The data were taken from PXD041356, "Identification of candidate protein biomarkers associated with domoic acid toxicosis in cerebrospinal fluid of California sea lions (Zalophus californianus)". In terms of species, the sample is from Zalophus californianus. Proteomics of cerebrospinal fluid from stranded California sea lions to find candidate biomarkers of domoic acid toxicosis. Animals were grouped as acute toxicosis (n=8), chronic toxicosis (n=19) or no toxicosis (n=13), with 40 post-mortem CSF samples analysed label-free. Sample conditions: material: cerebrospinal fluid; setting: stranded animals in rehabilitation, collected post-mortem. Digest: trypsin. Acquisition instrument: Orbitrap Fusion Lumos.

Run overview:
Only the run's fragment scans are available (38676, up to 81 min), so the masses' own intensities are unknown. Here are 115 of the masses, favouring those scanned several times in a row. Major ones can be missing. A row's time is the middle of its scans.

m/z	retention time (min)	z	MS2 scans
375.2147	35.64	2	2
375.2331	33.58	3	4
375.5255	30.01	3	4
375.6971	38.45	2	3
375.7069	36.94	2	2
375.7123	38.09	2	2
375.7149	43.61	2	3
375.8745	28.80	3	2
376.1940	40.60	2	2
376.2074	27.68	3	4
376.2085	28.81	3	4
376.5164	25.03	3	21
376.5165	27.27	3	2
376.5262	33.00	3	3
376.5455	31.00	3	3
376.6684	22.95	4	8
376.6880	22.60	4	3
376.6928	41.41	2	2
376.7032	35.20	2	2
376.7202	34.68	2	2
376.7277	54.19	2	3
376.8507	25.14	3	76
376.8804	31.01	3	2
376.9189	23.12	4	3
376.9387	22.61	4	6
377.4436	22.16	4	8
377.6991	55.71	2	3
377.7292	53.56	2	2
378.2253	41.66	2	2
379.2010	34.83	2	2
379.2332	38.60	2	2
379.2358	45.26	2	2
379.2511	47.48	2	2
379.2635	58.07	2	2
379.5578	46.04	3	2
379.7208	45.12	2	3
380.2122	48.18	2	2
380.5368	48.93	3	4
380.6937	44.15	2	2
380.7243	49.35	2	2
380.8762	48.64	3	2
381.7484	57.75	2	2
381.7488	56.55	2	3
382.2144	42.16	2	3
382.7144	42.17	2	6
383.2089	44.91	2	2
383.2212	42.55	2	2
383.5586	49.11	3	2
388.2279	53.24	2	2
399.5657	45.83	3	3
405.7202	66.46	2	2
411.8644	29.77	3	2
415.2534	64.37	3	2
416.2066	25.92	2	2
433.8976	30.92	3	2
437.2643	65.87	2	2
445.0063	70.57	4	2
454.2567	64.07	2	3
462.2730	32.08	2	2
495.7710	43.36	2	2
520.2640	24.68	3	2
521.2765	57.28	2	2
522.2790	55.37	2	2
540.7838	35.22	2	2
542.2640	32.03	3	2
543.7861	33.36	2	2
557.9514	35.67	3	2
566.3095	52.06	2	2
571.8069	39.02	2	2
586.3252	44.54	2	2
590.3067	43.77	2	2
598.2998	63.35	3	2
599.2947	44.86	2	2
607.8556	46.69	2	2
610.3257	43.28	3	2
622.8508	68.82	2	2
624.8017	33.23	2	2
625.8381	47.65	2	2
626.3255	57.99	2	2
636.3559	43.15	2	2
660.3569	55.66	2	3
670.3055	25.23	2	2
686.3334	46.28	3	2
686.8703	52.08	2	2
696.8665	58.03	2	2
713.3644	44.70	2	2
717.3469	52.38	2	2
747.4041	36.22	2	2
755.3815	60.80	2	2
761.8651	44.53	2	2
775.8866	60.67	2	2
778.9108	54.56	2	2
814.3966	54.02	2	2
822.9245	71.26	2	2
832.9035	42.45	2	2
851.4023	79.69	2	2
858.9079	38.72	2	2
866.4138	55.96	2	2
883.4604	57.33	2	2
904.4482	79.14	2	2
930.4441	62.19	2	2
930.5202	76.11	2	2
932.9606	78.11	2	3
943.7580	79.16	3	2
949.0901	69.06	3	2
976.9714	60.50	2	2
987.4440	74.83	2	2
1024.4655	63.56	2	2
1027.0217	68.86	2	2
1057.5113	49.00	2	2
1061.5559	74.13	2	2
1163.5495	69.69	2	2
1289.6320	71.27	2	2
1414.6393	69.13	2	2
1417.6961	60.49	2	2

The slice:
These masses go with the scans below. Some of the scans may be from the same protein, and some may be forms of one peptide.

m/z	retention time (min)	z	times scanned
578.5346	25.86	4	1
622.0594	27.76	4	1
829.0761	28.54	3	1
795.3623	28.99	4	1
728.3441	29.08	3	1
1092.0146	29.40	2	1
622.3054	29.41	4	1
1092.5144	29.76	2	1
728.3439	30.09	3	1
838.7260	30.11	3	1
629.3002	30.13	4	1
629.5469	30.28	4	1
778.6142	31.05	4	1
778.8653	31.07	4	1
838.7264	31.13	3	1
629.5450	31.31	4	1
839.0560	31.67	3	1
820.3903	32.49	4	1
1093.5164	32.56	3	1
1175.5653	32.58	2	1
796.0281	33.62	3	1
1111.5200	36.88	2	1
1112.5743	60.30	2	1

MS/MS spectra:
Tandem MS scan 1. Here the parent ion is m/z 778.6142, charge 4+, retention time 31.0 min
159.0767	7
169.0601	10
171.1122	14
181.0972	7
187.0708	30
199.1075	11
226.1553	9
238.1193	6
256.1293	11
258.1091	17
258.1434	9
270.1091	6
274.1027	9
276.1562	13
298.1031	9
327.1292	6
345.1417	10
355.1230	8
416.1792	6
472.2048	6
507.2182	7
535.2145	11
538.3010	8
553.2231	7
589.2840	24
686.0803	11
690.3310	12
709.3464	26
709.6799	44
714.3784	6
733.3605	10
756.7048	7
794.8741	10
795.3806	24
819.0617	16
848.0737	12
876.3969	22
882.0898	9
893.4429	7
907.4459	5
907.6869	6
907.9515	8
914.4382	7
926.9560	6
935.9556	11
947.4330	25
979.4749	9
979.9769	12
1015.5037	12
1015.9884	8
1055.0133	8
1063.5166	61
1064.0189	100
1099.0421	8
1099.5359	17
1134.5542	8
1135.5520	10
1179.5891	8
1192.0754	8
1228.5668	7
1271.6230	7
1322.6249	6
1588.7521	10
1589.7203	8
Peptide call: EGEGPTSADAAPASGPKPEETGKAGETPSEEK (high, 90%)
Peak labels:
  159.0767 a2
  169.0601 b2-H2O
  171.1122 int(PT-CO)
  181.0972 int(PT-H2O)
  187.0708 b2
  199.1075 int(PT)
  226.1553 int(PK)
  238.1193 int(GPT-H2O)
  256.1293 int(GPT)
  258.1091 int(ADA)
  258.1434 y2-H2O
  274.1027 int(SAD)
  276.1562 y2
  298.1031 b3-H2O
  345.1417 int(SADA)
  355.1230 b4-H2O
  472.2048 int(PTSAD)
  538.3010 int(PASGPK)
  553.2231 b6-H2O
  589.2840 y5
  690.3310 y6
  709.3464 y21+++
  709.6799 y21+++ isotope
  756.7048 y23+++
  794.8741 y15++
  876.3969 y8
  907.4459 y17++
  907.9515 y17++ isotope
  926.9560 y18-H2O++
  935.9556 y18++
  947.4330 y9
  979.4749 y19++
  979.9769 y19++ isotope
  1055.0133 y21-NH3++
  1063.5166 y21++
  1064.0189 y21++ isotope
  1099.0421 y22++
  1099.5359 y22++ isotope
  1134.5542 y23++
  1192.0754 y24++

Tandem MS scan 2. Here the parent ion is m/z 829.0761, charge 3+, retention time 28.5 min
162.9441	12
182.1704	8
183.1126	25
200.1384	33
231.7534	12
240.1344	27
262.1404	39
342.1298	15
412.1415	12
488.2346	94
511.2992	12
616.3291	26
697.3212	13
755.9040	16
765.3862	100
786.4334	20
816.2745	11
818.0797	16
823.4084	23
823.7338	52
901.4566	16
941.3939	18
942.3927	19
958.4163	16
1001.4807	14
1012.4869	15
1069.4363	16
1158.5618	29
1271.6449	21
Peptide call: QVEKNDEDQKIEQDGIKPEDK (high, 90%)
Peak labels:
  200.1384 a2
  262.1404 y2
  342.1298 int(PED)
  488.2346 y4
  616.3291 y5
  786.4334 y7
  901.4566 y8
  958.4163 b8
  1012.4869 y9-NH3
  1069.4363 b9-NH3
  1158.5618 y10
  1271.6449 y11

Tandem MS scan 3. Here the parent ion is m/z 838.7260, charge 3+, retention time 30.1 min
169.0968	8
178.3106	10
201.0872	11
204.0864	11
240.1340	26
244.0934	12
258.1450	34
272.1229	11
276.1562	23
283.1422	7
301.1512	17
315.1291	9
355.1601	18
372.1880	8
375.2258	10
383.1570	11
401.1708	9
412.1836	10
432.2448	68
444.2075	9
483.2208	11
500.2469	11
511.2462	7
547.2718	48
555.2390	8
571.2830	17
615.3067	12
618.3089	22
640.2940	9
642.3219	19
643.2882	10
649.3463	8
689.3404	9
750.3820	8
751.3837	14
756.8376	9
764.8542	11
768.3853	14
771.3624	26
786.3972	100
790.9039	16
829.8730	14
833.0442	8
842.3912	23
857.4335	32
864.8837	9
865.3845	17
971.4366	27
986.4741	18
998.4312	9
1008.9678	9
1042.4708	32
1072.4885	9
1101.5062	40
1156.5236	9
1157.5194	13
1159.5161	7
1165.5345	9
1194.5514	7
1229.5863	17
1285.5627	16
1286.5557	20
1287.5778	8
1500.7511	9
Peptide call: KGDAQAAEAEANEKDEAPAADGVEK (very high, 99%)
Peak labels:
  169.0968 b2-NH3
  201.0872 int(AE)
  240.1340 int(APA)
  244.0934 int(NE)
  258.1450 y2-H2O
  272.1229 int(AAE)
  276.1562 y2
  283.1422 b3-H2O
  301.1512 b3
  315.1291 int(DAQ)
  355.1601 b4-NH3
  372.1880 b4
  375.2258 y3
  412.1836 int(PAADG)
  432.2448 y4
  444.2075 int(KDEA)
  483.2208 b5-NH3
  500.2469 b5
  547.2718 y5
  571.2830 b6
  615.3067 y12++
  618.3089 y6
  642.3219 b7
  643.2882 b13++
  689.3404 y7
  764.8542 b15++
  768.3853 y8-H2O
  771.3624 b8
  786.3972 y8
  833.0442 p-NH3+++
  842.3912 b9
  857.4335 y9
  864.8837 b17++
  865.3845 b17++ isotope
  971.4366 b10
  986.4741 y10
  1042.4708 b11
  1101.5062 y11
  1156.5236 b12
  1229.5863 y12
  1285.5627 b13
  1286.5557 b13 isotope

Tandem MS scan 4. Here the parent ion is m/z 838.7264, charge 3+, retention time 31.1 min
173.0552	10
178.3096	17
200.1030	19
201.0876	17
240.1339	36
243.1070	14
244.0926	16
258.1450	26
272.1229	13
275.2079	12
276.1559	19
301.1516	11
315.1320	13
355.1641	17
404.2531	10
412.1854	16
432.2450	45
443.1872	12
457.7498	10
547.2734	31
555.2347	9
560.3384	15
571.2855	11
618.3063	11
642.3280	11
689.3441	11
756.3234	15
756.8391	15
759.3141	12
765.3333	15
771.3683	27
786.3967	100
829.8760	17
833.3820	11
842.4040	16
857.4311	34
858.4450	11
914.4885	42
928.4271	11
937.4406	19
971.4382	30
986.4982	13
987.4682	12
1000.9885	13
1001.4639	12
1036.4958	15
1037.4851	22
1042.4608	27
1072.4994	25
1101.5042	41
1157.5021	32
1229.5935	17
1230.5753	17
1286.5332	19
The same precursor as scan 3. Recurring here: scan 3's y4, y5, y6, y7, y8, y9, y11 and y12.
Peptide call: KGDAQAAEAEANEKDEAPAADGVEK (very high, 99%)
Peak labels:
  173.0552 int(GD)
  200.1030 int(AQ)
  201.0876 int(AE)
  240.1339 int(APA)
  244.0926 int(NE)
  258.1450 y2-H2O
  272.1229 int(AAE)
  276.1559 y2
  301.1516 b3
  315.1320 int(DAQ)
  355.1641 b4-NH3
  412.1854 int(PAADG)
  432.2450 y4
  547.2734 y5
  571.2855 b6
  618.3063 y6
  642.3280 b7
  689.3441 y7
  756.3234 b15-NH3++
  771.3683 b8
  786.3967 y8
  842.4040 b9
  857.4311 y9
  928.4271 y18-NH3++
  971.4382 b10
  986.4982 y10
  1042.4608 b11
  1101.5042 y11
  1229.5935 y12

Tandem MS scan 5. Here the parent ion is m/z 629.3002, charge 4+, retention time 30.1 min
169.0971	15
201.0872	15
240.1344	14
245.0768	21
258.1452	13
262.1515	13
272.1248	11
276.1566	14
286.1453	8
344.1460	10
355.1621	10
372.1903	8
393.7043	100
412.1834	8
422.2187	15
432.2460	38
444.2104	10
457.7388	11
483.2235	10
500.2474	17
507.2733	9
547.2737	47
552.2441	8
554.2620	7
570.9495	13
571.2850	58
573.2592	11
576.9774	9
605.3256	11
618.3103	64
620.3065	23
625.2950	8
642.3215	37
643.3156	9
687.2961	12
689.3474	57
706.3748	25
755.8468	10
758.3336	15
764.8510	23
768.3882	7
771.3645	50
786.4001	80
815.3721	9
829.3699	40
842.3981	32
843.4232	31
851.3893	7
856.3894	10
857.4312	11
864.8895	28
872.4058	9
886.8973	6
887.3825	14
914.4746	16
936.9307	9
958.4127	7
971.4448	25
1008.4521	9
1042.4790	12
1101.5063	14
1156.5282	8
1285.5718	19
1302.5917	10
The same neutral mass as scan 4, in a different charge state. Recurring here: that scan's y2, y4, y5, y6, y7, y8, y9 and y11.
Peptide call: KGDAQAAEAEANEKDEAPAADGVEK (very high, 99%)
Peak labels:
  169.0971 b2-NH3
  201.0872 int(AE)
  240.1344 int(APA)
  245.0768 int(DE)
  258.1452 y2-H2O
  272.1248 int(AAE)
  276.1566 y2
  286.1453 b6++
  355.1621 b4-NH3
  372.1903 b4
  393.7043 y8++
  412.1834 int(PAADG)
  432.2460 y4
  444.2104 int(KDEA)
  483.2235 b5-NH3
  500.2474 b5
  547.2737 y5
  554.2620 b6-NH3
  571.2850 b6
  618.3103 y6
  625.2950 b7-NH3
  642.3215 b7
  689.3474 y7
  755.8468 b15-H2O++
  764.8510 b15++
  768.3882 y8-H2O
  771.3645 b8
  786.4001 y8
  829.3699 b16++
  842.3981 b9
  857.4312 y9
  864.8895 b17++
  872.4058 y17++
  936.9307 y18++
  971.4448 b10
  1042.4790 b11
  1101.5063 y11
  1156.5282 b12
  1285.5718 b13

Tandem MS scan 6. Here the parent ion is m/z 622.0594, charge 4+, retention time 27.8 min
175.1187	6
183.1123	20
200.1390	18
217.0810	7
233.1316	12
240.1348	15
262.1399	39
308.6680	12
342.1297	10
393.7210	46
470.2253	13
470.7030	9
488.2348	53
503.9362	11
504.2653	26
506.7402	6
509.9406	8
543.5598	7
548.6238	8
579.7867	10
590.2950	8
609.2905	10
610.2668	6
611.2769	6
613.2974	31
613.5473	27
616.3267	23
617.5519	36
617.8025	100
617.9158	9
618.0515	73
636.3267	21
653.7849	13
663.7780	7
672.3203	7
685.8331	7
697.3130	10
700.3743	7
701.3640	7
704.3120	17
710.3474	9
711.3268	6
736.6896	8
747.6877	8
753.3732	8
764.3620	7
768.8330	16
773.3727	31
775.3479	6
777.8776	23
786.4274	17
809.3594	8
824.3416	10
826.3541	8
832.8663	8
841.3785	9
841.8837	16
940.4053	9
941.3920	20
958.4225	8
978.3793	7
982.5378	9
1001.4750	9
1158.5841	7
The same neutral mass as scan 2, in a different charge state. The peaks in common include that scan's b8, y2, y4, y5, y7 and y10.
Peptide call: QVEKNDEDQKIEQDGIKPEDK (very high, 99%)
Peak labels:
  200.1390 a2
  262.1399 y2
  308.6680 y5++
  342.1297 int(PED)
  393.7210 y7++
  470.2253 y4-H2O
  470.7030 b8-H2O++
  488.2348 y4
  509.9406 y13+++
  579.7867 y10++
  616.3267 y5
  617.5519 p-H2O++++
  617.8025 p-NH3++++
  618.0515 p-NH3++++ isotope
  636.3267 y11++
  697.3130 b6-NH3
  700.3743 y12++
  710.3474 y18+++
  753.3732 y19+++
  786.4274 y7
  826.3541 b7-NH3
  841.3785 b14-H2O++
  841.8837 b14-NH3++
  940.4053 b8-H2O
  941.3920 b8-NH3
  958.4225 b8
  1158.5841 y10

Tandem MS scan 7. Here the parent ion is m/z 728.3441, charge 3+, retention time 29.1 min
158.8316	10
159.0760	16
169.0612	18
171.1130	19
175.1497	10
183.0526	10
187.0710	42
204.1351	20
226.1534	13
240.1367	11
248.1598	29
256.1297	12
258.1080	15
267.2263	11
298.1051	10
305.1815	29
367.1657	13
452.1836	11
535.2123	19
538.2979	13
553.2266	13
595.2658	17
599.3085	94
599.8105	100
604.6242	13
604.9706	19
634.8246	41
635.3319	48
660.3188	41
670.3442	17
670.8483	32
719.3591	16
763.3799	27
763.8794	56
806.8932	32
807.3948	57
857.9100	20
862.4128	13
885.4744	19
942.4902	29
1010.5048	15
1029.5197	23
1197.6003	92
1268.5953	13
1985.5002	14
Compared with scan 1, the neutral mass is about 928.42 Da lighter. The peaks in common include scan 1's b2. Shifted by that mass, divided by the ion's charge: that scan's y21++ to 599.3085 (y12++ here), y22++ to 634.8246 (y13++ here), y23++ to 670.3442 (y14++ here).
Peptide call: EGEGPTSADAAPASGPKPEETGK (very high, 99%)
Peak labels:
  159.0760 a2
  169.0612 b2-H2O
  187.0710 b2
  204.1351 y2
  226.1534 int(PK)
  256.1297 int(GPT)
  258.1080 int(ADA)
  298.1051 b3-H2O
  305.1815 y3
  538.2979 int(PASGPK)
  553.2266 b6-H2O
  599.3085 y12++
  599.8105 y12++ isotope
  634.8246 y13++
  635.3319 y13++ isotope
  660.3188 y6
  670.3442 y14++
  763.3799 y16++
  806.8932 y17++
  807.3948 y17++ isotope
  885.4744 y8
  942.4902 y9
  1029.5197 y10
  1197.6003 y12

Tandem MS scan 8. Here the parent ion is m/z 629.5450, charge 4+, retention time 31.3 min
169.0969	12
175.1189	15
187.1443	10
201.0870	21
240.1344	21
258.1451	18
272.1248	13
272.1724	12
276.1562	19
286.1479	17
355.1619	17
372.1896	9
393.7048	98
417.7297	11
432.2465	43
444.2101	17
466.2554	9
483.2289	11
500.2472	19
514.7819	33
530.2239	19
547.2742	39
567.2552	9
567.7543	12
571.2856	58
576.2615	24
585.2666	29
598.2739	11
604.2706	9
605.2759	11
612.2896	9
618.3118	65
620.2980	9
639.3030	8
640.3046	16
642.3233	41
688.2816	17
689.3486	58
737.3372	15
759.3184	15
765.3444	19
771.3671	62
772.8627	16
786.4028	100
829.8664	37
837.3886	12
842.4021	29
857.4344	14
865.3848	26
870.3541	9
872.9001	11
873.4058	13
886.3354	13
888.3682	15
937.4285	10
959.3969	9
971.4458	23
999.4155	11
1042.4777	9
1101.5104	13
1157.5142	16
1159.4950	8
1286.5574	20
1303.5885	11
Relative to scan 5, this peptide measures about 0.98 Da heavier. The peaks in common include scan 5's y4, y5, y6, y7, y8, y8++, y9 and y11. Shifted by that mass, divided by the ion's charge: scan 5's b12 to 1157.5142, b13 to 1286.5574, b15++ to 765.3444, b16++ to 829.8664, b17++ to 865.3848.
Peptide call: KGDAQAAEAEAN(deam)EKDEAPAADGVEK (very high, 98%)
Peak labels:
  169.0969 b2-NH3
  201.0870 int(AE)
  240.1344 int(APA)
  258.1451 y2-H2O
  272.1248 int(AAE)
  276.1562 y2
  286.1479 b6++
  355.1619 b4-NH3
  372.1896 b4
  393.7048 y8++
  432.2465 y4
  444.2101 int(AN(deam)EK)
  500.2472 b5
  547.2742 y5
  571.2856 b6
  618.3118 y6
  642.3233 b7
  689.3486 y7
  737.3372 y14++
  765.3444 b15++
  771.3671 b8
  772.8627 y15++
  786.4028 y8
  829.8664 b16++
  837.3886 y16++
  842.4021 b9
  857.4344 y9
  865.3848 b17++
  872.9001 y17++
  873.4058 y17++ isotope
  937.4285 y18++
  971.4458 b10
  1042.4777 b11
  1101.5104 y11
  1157.5142 b12
  1286.5574 b13

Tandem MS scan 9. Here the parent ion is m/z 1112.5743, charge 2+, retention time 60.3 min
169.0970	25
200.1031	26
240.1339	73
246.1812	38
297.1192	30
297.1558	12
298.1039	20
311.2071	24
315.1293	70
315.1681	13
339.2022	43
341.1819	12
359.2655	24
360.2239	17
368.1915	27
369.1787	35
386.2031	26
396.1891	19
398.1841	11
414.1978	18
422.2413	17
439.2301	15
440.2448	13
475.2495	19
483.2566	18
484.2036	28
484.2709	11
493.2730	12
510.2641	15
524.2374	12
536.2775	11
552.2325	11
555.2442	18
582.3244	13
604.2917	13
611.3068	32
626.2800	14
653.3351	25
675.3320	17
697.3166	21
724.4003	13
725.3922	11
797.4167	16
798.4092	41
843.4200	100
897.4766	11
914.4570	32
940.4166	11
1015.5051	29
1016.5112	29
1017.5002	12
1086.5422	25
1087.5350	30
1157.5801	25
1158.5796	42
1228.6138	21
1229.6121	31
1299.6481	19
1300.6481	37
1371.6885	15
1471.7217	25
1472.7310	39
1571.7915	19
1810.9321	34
Peptide call: QADVPAAVTAAAAATAPAAEDAAAK with an M+1 precursor (very high, 99%)
Peak labels:
  200.1031 b2
  240.1339 int(PAA)
  297.1192 b3-H2O
  298.1039 b3-NH3
  315.1293 b3
  315.1681 int(TAAA)
  339.2022 int(VPAA)
  341.1819 int(ATAP)
  360.2239 y4
  369.1787 int(PAAE)
  386.2031 a4
  396.1891 b4-H2O
  414.1978 b4
  475.2495 y5
  484.2036 int(PAAED)
  555.2442 int(PAAEDA)
  604.2917 y6
  675.3320 y7
  843.4200 y9
  914.4570 y10
  1015.5051 y11
  1016.5112 y11 isotope
  1086.5422 y12
  1157.5801 y13
  1158.5796 y13 isotope
  1228.6138 y14
  1229.6121 y14 isotope
  1299.6481 y15
  1300.6481 y15 isotope

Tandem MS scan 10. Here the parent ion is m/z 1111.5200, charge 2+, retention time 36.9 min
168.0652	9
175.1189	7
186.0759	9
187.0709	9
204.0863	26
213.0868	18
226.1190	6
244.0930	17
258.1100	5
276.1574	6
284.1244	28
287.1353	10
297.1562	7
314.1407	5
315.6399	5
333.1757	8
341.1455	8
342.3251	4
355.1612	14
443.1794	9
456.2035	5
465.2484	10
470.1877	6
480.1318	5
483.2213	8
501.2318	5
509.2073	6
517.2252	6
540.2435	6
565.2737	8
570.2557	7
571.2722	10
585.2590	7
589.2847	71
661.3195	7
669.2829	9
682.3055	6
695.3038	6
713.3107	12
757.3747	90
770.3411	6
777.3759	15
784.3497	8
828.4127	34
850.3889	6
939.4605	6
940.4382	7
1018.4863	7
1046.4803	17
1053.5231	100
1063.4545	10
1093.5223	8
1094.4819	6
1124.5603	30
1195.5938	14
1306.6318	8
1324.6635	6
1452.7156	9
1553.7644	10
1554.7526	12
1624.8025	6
Peptide call: GEGAPDAATEQAAPQAPAPSEEK (very high, 99%)
Peak labels:
  187.0709 b2
  213.0868 int(PD)
  226.1190 int(PQ)
  244.0930 b3
  258.1100 int(EQ)
  276.1574 y2
  284.1244 int(APD)
  297.1562 int(APQ)
  341.1455 int(GAPD)
  355.1612 int(EGAP)
  443.1794 int(PSEE)
  465.2484 int(PQAPA)
  509.2073 b6-H2O
  571.2722 y5-H2O
  589.2847 y5
  669.2829 b8
  757.3747 y7
  770.3411 b9
  777.3759 y15++
  828.4127 y8
  939.4605 y9-NH3
  1018.4863 y21++
  1053.5231 y10
  1124.5603 y11
  1195.5938 y12
  1306.6318 y13-NH3
  1452.7156 y14
  1553.7644 y15
  1624.8025 y16

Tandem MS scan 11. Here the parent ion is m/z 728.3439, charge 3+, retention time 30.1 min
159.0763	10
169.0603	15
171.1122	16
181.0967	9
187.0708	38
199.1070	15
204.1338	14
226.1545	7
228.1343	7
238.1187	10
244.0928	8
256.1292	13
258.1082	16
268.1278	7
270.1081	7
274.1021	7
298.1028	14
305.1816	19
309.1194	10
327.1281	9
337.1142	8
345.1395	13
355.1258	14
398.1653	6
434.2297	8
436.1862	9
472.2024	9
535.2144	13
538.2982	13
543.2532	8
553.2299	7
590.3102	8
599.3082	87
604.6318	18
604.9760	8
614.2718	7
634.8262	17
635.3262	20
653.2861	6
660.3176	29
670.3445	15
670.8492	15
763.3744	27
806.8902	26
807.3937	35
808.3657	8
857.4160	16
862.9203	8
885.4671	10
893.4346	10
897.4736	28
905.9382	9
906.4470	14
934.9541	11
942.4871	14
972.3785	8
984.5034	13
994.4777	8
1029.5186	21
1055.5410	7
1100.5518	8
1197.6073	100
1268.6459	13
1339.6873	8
The same precursor as scan 7. Shared peaks include that scan's y9, y10, y12, y12++, y13++, y14++, y16++ and y17++.
Peptide call: EGEGPTSADAAPASGPKPEETGK (very high, 99%)
Peak labels:
  159.0763 a2
  169.0603 b2-H2O
  171.1122 int(PT-CO)
  181.0967 int(PT-H2O)
  187.0708 b2
  199.1070 int(PT)
  204.1338 y2
  226.1545 int(PK)
  238.1187 int(GPT-H2O)
  244.0928 int(GEG)
  256.1292 int(GPT)
  258.1082 int(ADA)
  274.1021 int(SAD)
  298.1028 b3-H2O
  305.1816 y3
  345.1395 int(SADA)
  355.1258 b4-H2O
  472.2024 int(PTSAD)
  538.2982 int(PASGPK)
  599.3082 y12++
  634.8262 y13++
  635.3262 y13++ isotope
  660.3176 y6
  670.3445 y14++
  670.8492 y14++ isotope
  763.3744 y16++
  806.8902 y17++
  807.3937 y17++ isotope
  857.4160 y18++
  885.4671 y8
  905.9382 y19++
  906.4470 y19++ isotope
  942.4871 y9
  1029.5186 y10
  1100.5518 y11
  1197.6073 y12
  1268.6459 y13
  1339.6873 y14

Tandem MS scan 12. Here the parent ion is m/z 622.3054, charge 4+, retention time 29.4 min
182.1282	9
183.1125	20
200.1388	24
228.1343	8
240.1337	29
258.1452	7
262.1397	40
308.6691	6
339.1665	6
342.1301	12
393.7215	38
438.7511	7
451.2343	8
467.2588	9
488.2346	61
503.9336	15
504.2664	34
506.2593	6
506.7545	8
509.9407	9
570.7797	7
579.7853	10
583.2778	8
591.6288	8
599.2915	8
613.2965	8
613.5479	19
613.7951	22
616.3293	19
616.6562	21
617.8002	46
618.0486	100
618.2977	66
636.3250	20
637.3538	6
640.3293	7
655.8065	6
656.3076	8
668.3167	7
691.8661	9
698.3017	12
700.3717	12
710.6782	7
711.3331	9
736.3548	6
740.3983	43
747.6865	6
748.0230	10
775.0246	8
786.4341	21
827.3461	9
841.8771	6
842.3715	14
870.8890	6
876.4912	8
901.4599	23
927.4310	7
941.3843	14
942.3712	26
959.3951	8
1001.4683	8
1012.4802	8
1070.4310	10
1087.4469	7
Relative to scan 6, the neutral mass is about 0.98 Da heavier. Shared peaks include scan 6's y5, y5++, y7, y7++, y10++, y11++, y12++ and y13+++. Moved by the same mass, divided by the ion's charge: scan 6's b8 to 959.3951, y18+++ to 710.6782.
Peptide call: QVEKN(deam)DEDQKIEQDGIKPEDK (high, 95%)
Peak labels:
  200.1388 a2
  228.1343 b2
  240.1337 int(EK-H2O)
  258.1452 int(EK)
  262.1397 y2
  308.6691 y5++
  339.1665 b3-H2O
  342.1301 int(PED)
  393.7215 y7++
  451.2343 y8++
  488.2346 y4
  506.2593 y9-H2O++
  506.7545 y9-NH3++
  509.9407 y13+++
  570.7797 y10-H2O++
  579.7853 y10++
  583.2778 b5-NH3
  616.3293 y5
  617.8002 p-H2O++++
  618.0486 p-NH3++++
  618.2977 p-NH3++++ isotope
  636.3250 y11++
  656.3076 b11-NH3++
  691.8661 y12-NH3++
  698.3017 b6-NH3
  700.3717 y12++
  710.6782 y18+++
  786.4341 y7
  827.3461 b7-NH3
  841.8771 b14-H2O++
  842.3715 b14-NH3++
  870.8890 b15-NH3++
  901.4599 y8
  927.4310 b16-NH3++
  941.3843 b8-H2O
  942.3712 b8-NH3
  959.3951 b8
  1001.4683 y17++
  1070.4310 b9-NH3
  1087.4469 b9

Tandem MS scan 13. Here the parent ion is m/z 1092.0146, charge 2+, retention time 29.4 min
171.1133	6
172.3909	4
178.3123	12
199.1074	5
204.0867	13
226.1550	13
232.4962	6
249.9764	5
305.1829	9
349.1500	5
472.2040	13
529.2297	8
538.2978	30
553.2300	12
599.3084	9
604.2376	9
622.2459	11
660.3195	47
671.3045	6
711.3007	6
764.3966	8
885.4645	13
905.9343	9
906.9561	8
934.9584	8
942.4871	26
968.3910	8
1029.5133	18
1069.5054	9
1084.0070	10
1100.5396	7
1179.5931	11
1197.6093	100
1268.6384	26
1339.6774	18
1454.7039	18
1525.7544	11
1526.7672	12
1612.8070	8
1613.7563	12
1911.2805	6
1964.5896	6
The same neutral mass as scan 7, in a different charge state and at about the same time. The peaks in common include scan 7's y3, y6, y8, y9, y10, y12 and y12++.
Peptide call: EGEGPTSADAAPASGPKPEETGK (very high, 99%)
Peak labels:
  171.1133 int(PT-CO)
  199.1074 int(PT)
  226.1550 int(PK)
  305.1829 y3
  472.2040 int(PTSAD)
  538.2978 int(PASGPK)
  553.2300 b6-H2O
  599.3084 y12++
  660.3195 y6
  711.3007 b8-H2O
  885.4645 y8
  905.9343 y19++
  942.4871 y9
  968.3910 b11-H2O
  1029.5133 y10
  1100.5396 y11
  1179.5931 y12-H2O
  1197.6093 y12
  1268.6384 y13
  1339.6774 y14
  1454.7039 y15
  1525.7544 y16
  1526.7672 y16 isotope
  1612.8070 y17

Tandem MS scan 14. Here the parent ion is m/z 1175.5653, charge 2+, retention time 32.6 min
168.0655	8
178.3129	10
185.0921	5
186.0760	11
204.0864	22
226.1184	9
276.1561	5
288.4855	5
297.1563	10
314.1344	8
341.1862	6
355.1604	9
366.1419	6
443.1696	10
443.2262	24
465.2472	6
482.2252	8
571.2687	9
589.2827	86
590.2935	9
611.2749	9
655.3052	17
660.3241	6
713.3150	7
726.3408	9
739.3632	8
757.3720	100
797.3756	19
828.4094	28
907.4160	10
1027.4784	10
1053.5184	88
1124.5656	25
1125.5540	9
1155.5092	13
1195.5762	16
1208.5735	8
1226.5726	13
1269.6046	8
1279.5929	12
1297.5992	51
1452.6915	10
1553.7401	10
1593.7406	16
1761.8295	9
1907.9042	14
Compared with scan 10, the neutral mass is about 128.09 Da heavier. The peaks in common include that scan's y5, y7, y8, y10, y11, y12, y14 and y15. Moved by the same mass: scan 10's b8 to 797.3756 (b9 here).
Peptide call: KGEGAPDAATEQAAPQAPAPSEEK (very high, 99%)
Peak labels:
  185.0921 int(PS)
  226.1184 int(PQ)
  276.1561 y2
  297.1563 b3-H2O
  314.1344 int(PSE)
  355.1604 b4-NH3
  443.2262 b5
  465.2472 int(PQAPA)
  482.2252 int(PAPSE)
  571.2687 y5-H2O
  589.2827 y5
  655.3052 b7
  660.3241 y6
  726.3408 b8
  739.3632 y7-H2O
  757.3720 y7
  797.3756 b9
  828.4094 y8
  1027.4784 b11
  1053.5184 y10
  1124.5656 y11
  1155.5092 b12
  1195.5762 y12
  1208.5735 b13-H2O
  1226.5726 b13
  1269.6046 a14
  1279.5929 b14-H2O
  1297.5992 b14
  1452.6915 y14
  1553.7401 y15
  1593.7406 b17
  1761.8295 b19
  1907.9042 y19

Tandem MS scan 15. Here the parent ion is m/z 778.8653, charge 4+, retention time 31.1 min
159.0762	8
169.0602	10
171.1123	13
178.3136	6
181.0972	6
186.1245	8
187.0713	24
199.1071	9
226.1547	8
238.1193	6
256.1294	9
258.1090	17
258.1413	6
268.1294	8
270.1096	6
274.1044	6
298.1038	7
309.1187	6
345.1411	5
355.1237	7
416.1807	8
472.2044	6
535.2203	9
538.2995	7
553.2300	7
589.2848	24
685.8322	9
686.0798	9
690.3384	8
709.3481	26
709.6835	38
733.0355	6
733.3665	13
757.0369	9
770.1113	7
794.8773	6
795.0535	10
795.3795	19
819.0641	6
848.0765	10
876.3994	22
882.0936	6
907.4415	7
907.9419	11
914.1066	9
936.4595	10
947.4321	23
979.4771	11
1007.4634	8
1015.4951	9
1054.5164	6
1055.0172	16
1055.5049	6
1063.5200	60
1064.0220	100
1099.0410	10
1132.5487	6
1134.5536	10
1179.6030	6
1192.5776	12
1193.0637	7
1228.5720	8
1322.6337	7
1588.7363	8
Peptide call: EGEGPTSADAAPASGPKPEETGKAGETPSEEK with an M+1 precursor (high, 90%)
Peak labels:
  159.0762 a2
  169.0602 b2-H2O
  171.1123 int(PT-CO)
  181.0972 int(PT-H2O)
  186.1245 int(GK)
  187.0713 b2
  199.1071 int(PT)
  226.1547 int(PK)
  238.1193 int(GPT-H2O)
  256.1294 int(GPT)
  258.1090 int(ADA)
  258.1413 y2-H2O
  274.1044 int(SAD)
  298.1038 b3-H2O
  345.1411 int(SADA)
  355.1237 b4-H2O
  472.2044 int(PTSAD)
  538.2995 int(PASGPK)
  553.2300 b6-H2O
  589.2848 y5
  690.3384 y6
  709.3481 y21+++
  709.6835 y21+++ isotope
  733.0355 y22+++
  733.3665 y22+++ isotope
  794.8773 y15++
  795.0535 y24+++
  795.3795 y15++ isotope
  876.3994 y8
  907.4415 y17++
  907.9419 y17++ isotope
  947.4321 y9
  979.4771 y19++
  1054.5164 y21-H2O++
  1055.0172 y21-NH3++
  1063.5200 y21++
  1064.0220 y21++ isotope
  1099.0410 y22++
  1132.5487 y11
  1134.5536 y23++
  1588.7363 y15

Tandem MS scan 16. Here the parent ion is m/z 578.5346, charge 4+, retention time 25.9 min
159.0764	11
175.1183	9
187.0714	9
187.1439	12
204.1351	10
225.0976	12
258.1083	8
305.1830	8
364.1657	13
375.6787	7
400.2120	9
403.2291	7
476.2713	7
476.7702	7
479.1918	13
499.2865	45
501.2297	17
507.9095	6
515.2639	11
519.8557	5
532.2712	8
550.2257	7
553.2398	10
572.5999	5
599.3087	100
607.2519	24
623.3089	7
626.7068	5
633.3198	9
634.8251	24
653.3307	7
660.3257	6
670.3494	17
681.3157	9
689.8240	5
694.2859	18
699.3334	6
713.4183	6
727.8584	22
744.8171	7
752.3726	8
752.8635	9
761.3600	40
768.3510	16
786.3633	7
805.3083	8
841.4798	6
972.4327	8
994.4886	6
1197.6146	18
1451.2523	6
Relative to scan 13, the neutral mass is about 128.09 Da heavier. The peaks in common include that scan's y3, y6, y12 and y12++.
Peptide call: KEGEGPTSADAAPASGPKPEETGK (very high, 99%)
Peak labels:
  159.0764 int(SA)
  187.0714 int(EG)
  204.1351 y2
  258.1083 int(ADA)
  305.1830 y3
  501.2297 b5
  515.2639 y10++
  599.3087 y12++
  623.3089 y20+++
  634.8251 y13++
  660.3257 y6
  670.3494 y14++
  681.3157 b7-H2O
  699.3334 b7
  727.8584 y15++
  768.3510 b8-H2O
  786.3633 b8
  972.4327 b10
  1197.6146 y12

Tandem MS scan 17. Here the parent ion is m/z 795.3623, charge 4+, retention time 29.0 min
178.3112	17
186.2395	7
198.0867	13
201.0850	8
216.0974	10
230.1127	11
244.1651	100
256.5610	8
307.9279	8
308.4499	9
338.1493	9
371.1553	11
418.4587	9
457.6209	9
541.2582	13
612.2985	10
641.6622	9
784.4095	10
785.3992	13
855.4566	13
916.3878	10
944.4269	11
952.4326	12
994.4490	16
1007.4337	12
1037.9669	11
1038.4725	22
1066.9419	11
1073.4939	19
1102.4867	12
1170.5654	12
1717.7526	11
Peptide call: AGSAETESATQASTDN(deam)SPSSKAEDAPAKEDPK (high, 85%) / another sequence or form (very low, 15%)
Peak labels:
  198.0867 b3-H2O
  201.0850 int(AE)
  216.0974 b3
  230.1127 int(TQ)
  244.1651 y2
  541.2582 y10-H2O++
  784.4095 y7
  785.3992 y15++
  855.4566 y8
  994.4490 y19++
  1037.9669 y20++
  1038.4725 y20++ isotope
  1073.4939 y21++
  1170.5654 y11

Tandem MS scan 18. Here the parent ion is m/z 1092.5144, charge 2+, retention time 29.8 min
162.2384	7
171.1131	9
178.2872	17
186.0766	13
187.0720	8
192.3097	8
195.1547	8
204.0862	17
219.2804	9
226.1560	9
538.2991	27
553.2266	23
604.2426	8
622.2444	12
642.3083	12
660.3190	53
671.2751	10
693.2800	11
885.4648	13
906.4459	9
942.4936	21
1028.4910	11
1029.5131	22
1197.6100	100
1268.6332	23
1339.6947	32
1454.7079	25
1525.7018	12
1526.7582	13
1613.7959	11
Peptide call: EGEGPTSADAAPASGPKPEETGK with an M+1 precursor (high, 90%)
Peak labels:
  187.0720 b2
  226.1560 int(PK)
  538.2991 int(PASGPK)
  553.2266 b6-H2O
  642.3083 y6-H2O
  660.3190 y6
  885.4648 y8
  942.4936 y9
  1029.5131 y10
  1197.6100 y12
  1268.6332 y13
  1339.6947 y14
  1454.7079 y15

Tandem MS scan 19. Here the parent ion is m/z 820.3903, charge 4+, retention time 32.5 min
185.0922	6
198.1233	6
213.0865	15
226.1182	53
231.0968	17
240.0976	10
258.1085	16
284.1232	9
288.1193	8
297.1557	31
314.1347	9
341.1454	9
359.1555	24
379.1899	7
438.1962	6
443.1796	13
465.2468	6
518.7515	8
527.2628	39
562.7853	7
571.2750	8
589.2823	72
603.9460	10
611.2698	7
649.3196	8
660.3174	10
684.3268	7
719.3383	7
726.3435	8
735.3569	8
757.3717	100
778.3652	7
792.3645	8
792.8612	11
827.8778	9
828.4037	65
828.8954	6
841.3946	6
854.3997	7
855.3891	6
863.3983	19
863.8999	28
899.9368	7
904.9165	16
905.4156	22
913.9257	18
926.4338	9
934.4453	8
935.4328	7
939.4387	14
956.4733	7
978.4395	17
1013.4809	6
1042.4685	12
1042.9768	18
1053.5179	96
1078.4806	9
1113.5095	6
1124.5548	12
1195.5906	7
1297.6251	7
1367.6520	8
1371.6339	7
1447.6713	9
Relative to scan 14, the neutral mass is about 928.42 Da heavier. Shared peaks include that scan's y5, y6, y7, y8, y10, y11 and y12. Moved by the same mass: scan 14's b5 to 1371.6339 (b14 here).
Peptide call: AGETPSEEKKGEGAPDAATEQAAPQAPAPSEEK (very high, 99%)
Peak labels:
  185.0922 int(PS)
  198.1233 int(PQ-CO)
  213.0865 int(PD)
  226.1182 int(PQ)
  231.0968 int(ET)
  240.0976 b3-H2O
  258.1085 b3
  284.1232 int(APD)
  288.1193 int(GET)
  297.1557 int(APQ)
  314.1347 int(PSE)
  341.1454 b4-H2O
  359.1555 b4
  379.1899 y7++
  438.1962 b5-H2O
  443.1796 int(PSEE)
  465.2468 int(PQAPA)
  518.7515 y10-NH3++
  527.2628 y10++
  562.7853 y11++
  571.2750 y5-H2O
  589.2823 y5
  611.2698 int(PAPSEE)
  660.3174 y6
  726.3435 b15-NH3++
  757.3717 y7
  792.3645 b16++
  792.8612 b16++ isotope
  827.8778 b17++
  828.4037 y8
  841.3946 b26+++
  854.3997 b18-H2O++
  863.3983 b18++
  863.8999 b18++ isotope
  904.9165 b19-H2O++
  905.4156 b19-NH3++
  913.9257 b19++
  939.4387 y9-NH3
  956.4733 y9
  978.4395 b20++
  1042.4685 b21++
  1042.9768 b21++ isotope
  1053.5179 y10
  1113.5095 b23++
  1124.5548 y11
  1195.5906 y12
  1371.6339 b14

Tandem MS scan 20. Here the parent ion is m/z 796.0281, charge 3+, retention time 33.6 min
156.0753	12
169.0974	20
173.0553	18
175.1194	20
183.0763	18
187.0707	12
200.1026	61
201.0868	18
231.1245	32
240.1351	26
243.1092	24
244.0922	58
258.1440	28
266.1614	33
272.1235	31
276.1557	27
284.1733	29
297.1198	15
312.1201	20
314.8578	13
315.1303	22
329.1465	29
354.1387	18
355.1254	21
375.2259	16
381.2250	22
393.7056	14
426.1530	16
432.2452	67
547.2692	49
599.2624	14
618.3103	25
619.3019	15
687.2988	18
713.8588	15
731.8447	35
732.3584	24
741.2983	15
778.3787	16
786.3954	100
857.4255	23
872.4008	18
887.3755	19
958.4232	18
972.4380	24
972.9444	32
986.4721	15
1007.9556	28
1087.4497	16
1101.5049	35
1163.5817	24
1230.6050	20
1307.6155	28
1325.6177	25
Compared with scan 3, the neutral mass is about 128.09 Da lighter. Recurring here: that scan's y3, y4, y5, y6, y8, y9, y10 and y11. Shifted by that mass: scan 3's b3 to 173.0553 (b2 here), b4 to 244.0922 (b3 here).
Peptide call: GDAQAAEAEANEKDEAPAADGVEK (very high, 99%)
Peak labels:
  169.0974 int(AP)
  173.0553 b2
  183.0763 int(AE-H2O)
  187.0707 int(DA)
  200.1026 int(AQ)
  201.0868 int(AE)
  240.1351 int(APA)
  244.0922 b3
  258.1440 y2-H2O
  272.1235 int(AAE)
  276.1557 y2
  315.1303 int(DAQ)
  354.1387 b4-H2O
  355.1254 b4-NH3
  375.2259 y3
  393.7056 y8++
  432.2452 y4
  547.2692 y5
  618.3103 y6
  786.3954 y8
  857.4255 y9
  872.4008 y17++
  972.4380 y19++
  972.9444 y19++ isotope
  986.4721 y10
  1007.9556 y20++
  1101.5049 y11

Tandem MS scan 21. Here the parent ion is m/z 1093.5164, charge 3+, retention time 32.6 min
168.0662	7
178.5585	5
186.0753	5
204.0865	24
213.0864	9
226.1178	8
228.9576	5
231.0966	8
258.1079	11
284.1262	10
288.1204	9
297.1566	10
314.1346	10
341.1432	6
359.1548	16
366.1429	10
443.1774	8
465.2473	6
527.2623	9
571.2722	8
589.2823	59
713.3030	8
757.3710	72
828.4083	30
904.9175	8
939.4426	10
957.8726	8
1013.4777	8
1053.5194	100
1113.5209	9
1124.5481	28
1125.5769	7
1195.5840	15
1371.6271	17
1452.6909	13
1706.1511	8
The same neutral mass as scan 19, at another charge and at about the same time. The peaks in common include scan 19's b14, y5, y7, y8, y10, y10++, y11 and y12.
Peptide call: AGETPSEEKKGEGAPDAATEQAAPQAPAPSEEK (high, 90%)
Peak labels:
  213.0864 int(PD)
  226.1178 int(PQ)
  231.0966 int(ET)
  258.1079 b3
  288.1204 int(GET)
  297.1566 int(APQ)
  314.1346 int(PSE)
  341.1432 b4-H2O
  359.1548 b4
  443.1774 int(PSEE)
  465.2473 int(PQAPA)
  527.2623 y10++
  571.2722 y5-H2O
  589.2823 y5
  757.3710 y7
  828.4083 y8
  904.9175 b19-H2O++
  939.4426 y9-NH3
  1053.5194 y10
  1124.5481 y11
  1195.5840 y12
  1371.6271 b14
  1452.6909 y14

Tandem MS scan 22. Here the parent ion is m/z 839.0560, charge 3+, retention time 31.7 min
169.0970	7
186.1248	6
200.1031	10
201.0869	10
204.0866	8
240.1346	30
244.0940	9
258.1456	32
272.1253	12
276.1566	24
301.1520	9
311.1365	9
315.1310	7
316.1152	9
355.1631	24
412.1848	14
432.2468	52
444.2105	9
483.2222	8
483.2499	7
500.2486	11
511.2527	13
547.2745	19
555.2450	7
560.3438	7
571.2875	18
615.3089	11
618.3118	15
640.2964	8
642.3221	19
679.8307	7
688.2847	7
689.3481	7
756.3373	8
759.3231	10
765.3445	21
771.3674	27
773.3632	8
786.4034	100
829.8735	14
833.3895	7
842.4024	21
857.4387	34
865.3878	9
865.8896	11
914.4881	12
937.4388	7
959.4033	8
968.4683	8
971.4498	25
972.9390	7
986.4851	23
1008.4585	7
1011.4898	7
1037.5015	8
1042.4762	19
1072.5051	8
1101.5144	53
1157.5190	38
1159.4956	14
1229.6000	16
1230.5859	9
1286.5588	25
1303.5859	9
Same neutral mass as scan 8, at another charge and at about the same time. Recurring here: that scan's y2, y4, y5, y6, y7, y8, y9 and y11.
Peptide call: KGDAQAAEAEAN(deam)EKDEAPAADGVEK (very high, 99%)
Peak labels:
  169.0970 b2-NH3
  186.1248 b2
  200.1031 int(AQ)
  201.0869 int(AE)
  240.1346 int(APA)
  244.0940 int(GDA)
  258.1456 y2-H2O
  272.1253 int(AAE)
  276.1566 y2
  301.1520 b3
  315.1310 int(DAQ)
  316.1152 int(EAN(deam))
  355.1631 b4-NH3
  412.1848 int(PAADG)
  432.2468 y4
  444.2105 int(AN(deam)EK)
  483.2222 b5-NH3
  500.2486 b5
  511.2527 int(PAADGV)
  547.2745 y5
  571.2875 b6
  615.3089 y12++
  618.3118 y6
  642.3221 b7
  679.8307 y13++
  689.3481 y7
  756.3373 b15-H2O++
  765.3445 b15++
  771.3674 b8
  786.4034 y8
  829.8735 b16++
  833.3895 p-NH3+++
  842.4024 b9
  857.4387 y9
  865.3878 b17++
  865.8896 b17++ isotope
  968.4683 y10-H2O
  971.4498 b10
  972.9390 y19++
  986.4851 y10
  1008.4585 y20++
  1042.4762 b11
  1072.5051 y21++
  1101.5144 y11
  1157.5190 b12
  1229.6000 y12
  1286.5588 b13

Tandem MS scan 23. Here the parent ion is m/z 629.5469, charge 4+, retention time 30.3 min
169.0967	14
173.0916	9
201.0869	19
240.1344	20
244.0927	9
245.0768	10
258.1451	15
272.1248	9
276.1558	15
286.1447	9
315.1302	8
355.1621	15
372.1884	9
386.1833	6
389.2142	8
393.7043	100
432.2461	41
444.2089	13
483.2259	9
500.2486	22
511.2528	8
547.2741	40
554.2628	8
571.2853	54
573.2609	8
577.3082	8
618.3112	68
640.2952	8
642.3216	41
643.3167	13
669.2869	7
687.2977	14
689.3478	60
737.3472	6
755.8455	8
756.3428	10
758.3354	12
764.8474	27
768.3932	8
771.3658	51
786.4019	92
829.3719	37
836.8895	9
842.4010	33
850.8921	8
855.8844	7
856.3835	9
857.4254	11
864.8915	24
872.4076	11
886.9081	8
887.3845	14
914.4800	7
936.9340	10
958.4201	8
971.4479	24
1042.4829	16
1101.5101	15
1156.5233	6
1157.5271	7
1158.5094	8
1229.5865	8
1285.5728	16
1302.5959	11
Peptide call: KGDAQAAEAEANEKDEAPAADGVEK with an M+1 precursor (very high, 99%)
Peak labels:
  169.0967 b2-NH3
  173.0916 int(AE-CO)
  201.0869 int(AE)
  240.1344 int(APA)
  244.0927 int(NE)
  245.0768 int(DE)
  258.1451 y2-H2O
  272.1248 int(AAE)
  276.1558 y2
  286.1447 b6++
  315.1302 int(DAQ)
  355.1621 b4-NH3
  372.1884 b4
  386.1833 b8++
  393.7043 y8++
  432.2461 y4
  444.2089 int(KDEA)
  483.2259 b5-NH3
  500.2486 b5
  511.2528 int(PAADGV)
  547.2741 y5
  554.2628 b6-NH3
  571.2853 b6
  618.3112 y6
  642.3216 b7
  689.3478 y7
  755.8455 b15-H2O++
  756.3428 b15-NH3++
  764.8474 b15++
  768.3932 y8-H2O
  771.3658 b8
  786.4019 y8
  829.3719 b16++
  836.8895 y16++
  842.4010 b9
  855.8844 b17-H2O++
  856.3835 b17-NH3++
  864.8915 b17++
  872.4076 y17++
  936.9340 y18++
  971.4479 b10
  1042.4829 b11
  1101.5101 y11
  1156.5233 b12
  1157.5271 b12 isotope
  1285.5728 b13

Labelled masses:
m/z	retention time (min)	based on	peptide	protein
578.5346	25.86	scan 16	KEGEGPTSADAAPASGPKPEETGK	GAP43
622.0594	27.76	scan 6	QVEKNDEDQKIEQDGIKPEDK	GAP43
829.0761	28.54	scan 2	QVEKNDEDQKIEQDGIKPEDK	GAP43
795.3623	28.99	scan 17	AGSAETESATQASTDN(deam)SPSSKAEDAPAKEDPK	GAP43
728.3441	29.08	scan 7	EGEGPTSADAAPASGPKPEETGK	GAP43
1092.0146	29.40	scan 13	EGEGPTSADAAPASGPKPEETGK	GAP43
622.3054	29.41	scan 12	QVEKN(deam)DEDQKIEQDGIKPEDK	GAP43
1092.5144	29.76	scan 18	EGEGPTSADAAPASGPKPEETGK with an M+1 precursor	GAP43
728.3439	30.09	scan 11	EGEGPTSADAAPASGPKPEETGK	GAP43
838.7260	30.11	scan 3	KGDAQAAEAEANEKDEAPAADGVEK	GAP43
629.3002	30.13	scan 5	KGDAQAAEAEANEKDEAPAADGVEK	GAP43
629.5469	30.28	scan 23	KGDAQAAEAEANEKDEAPAADGVEK with an M+1 precursor	GAP43
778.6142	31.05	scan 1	EGEGPTSADAAPASGPKPEETGKAGETPSEEK	GAP43
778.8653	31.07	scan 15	EGEGPTSADAAPASGPKPEETGKAGETPSEEK with an M+1 precursor	GAP43
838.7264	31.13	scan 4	KGDAQAAEAEANEKDEAPAADGVEK	GAP43
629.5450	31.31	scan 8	KGDAQAAEAEAN(deam)EKDEAPAADGVEK	GAP43
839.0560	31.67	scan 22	KGDAQAAEAEAN(deam)EKDEAPAADGVEK	GAP43
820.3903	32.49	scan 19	AGETPSEEKKGEGAPDAATEQAAPQAPAPSEEK	GAP43
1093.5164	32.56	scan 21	AGETPSEEKKGEGAPDAATEQAAPQAPAPSEEK	GAP43
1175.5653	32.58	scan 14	KGEGAPDAATEQAAPQAPAPSEEK	GAP43
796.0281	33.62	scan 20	GDAQAAEAEANEKDEAPAADGVEK	GAP43
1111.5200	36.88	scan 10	GEGAPDAATEQAAPQAPAPSEEK	GAP43
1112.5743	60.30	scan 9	QADVPAAVTAAAAATAPAAEDAAAK with an M+1 precursor	GAP43

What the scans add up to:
- Scans 1, 2, 3, 4, 5, 6, 7, 8, 9, 10, 11, 12, 13, 14, 15, 16, 17, 18, 19, 20, 21, 22 and 23: 11 peptides of Neuromodulin (GAP43, A0A6J2C9D1). These scans cover residues 10-30 and 56-194 of its 242 residues.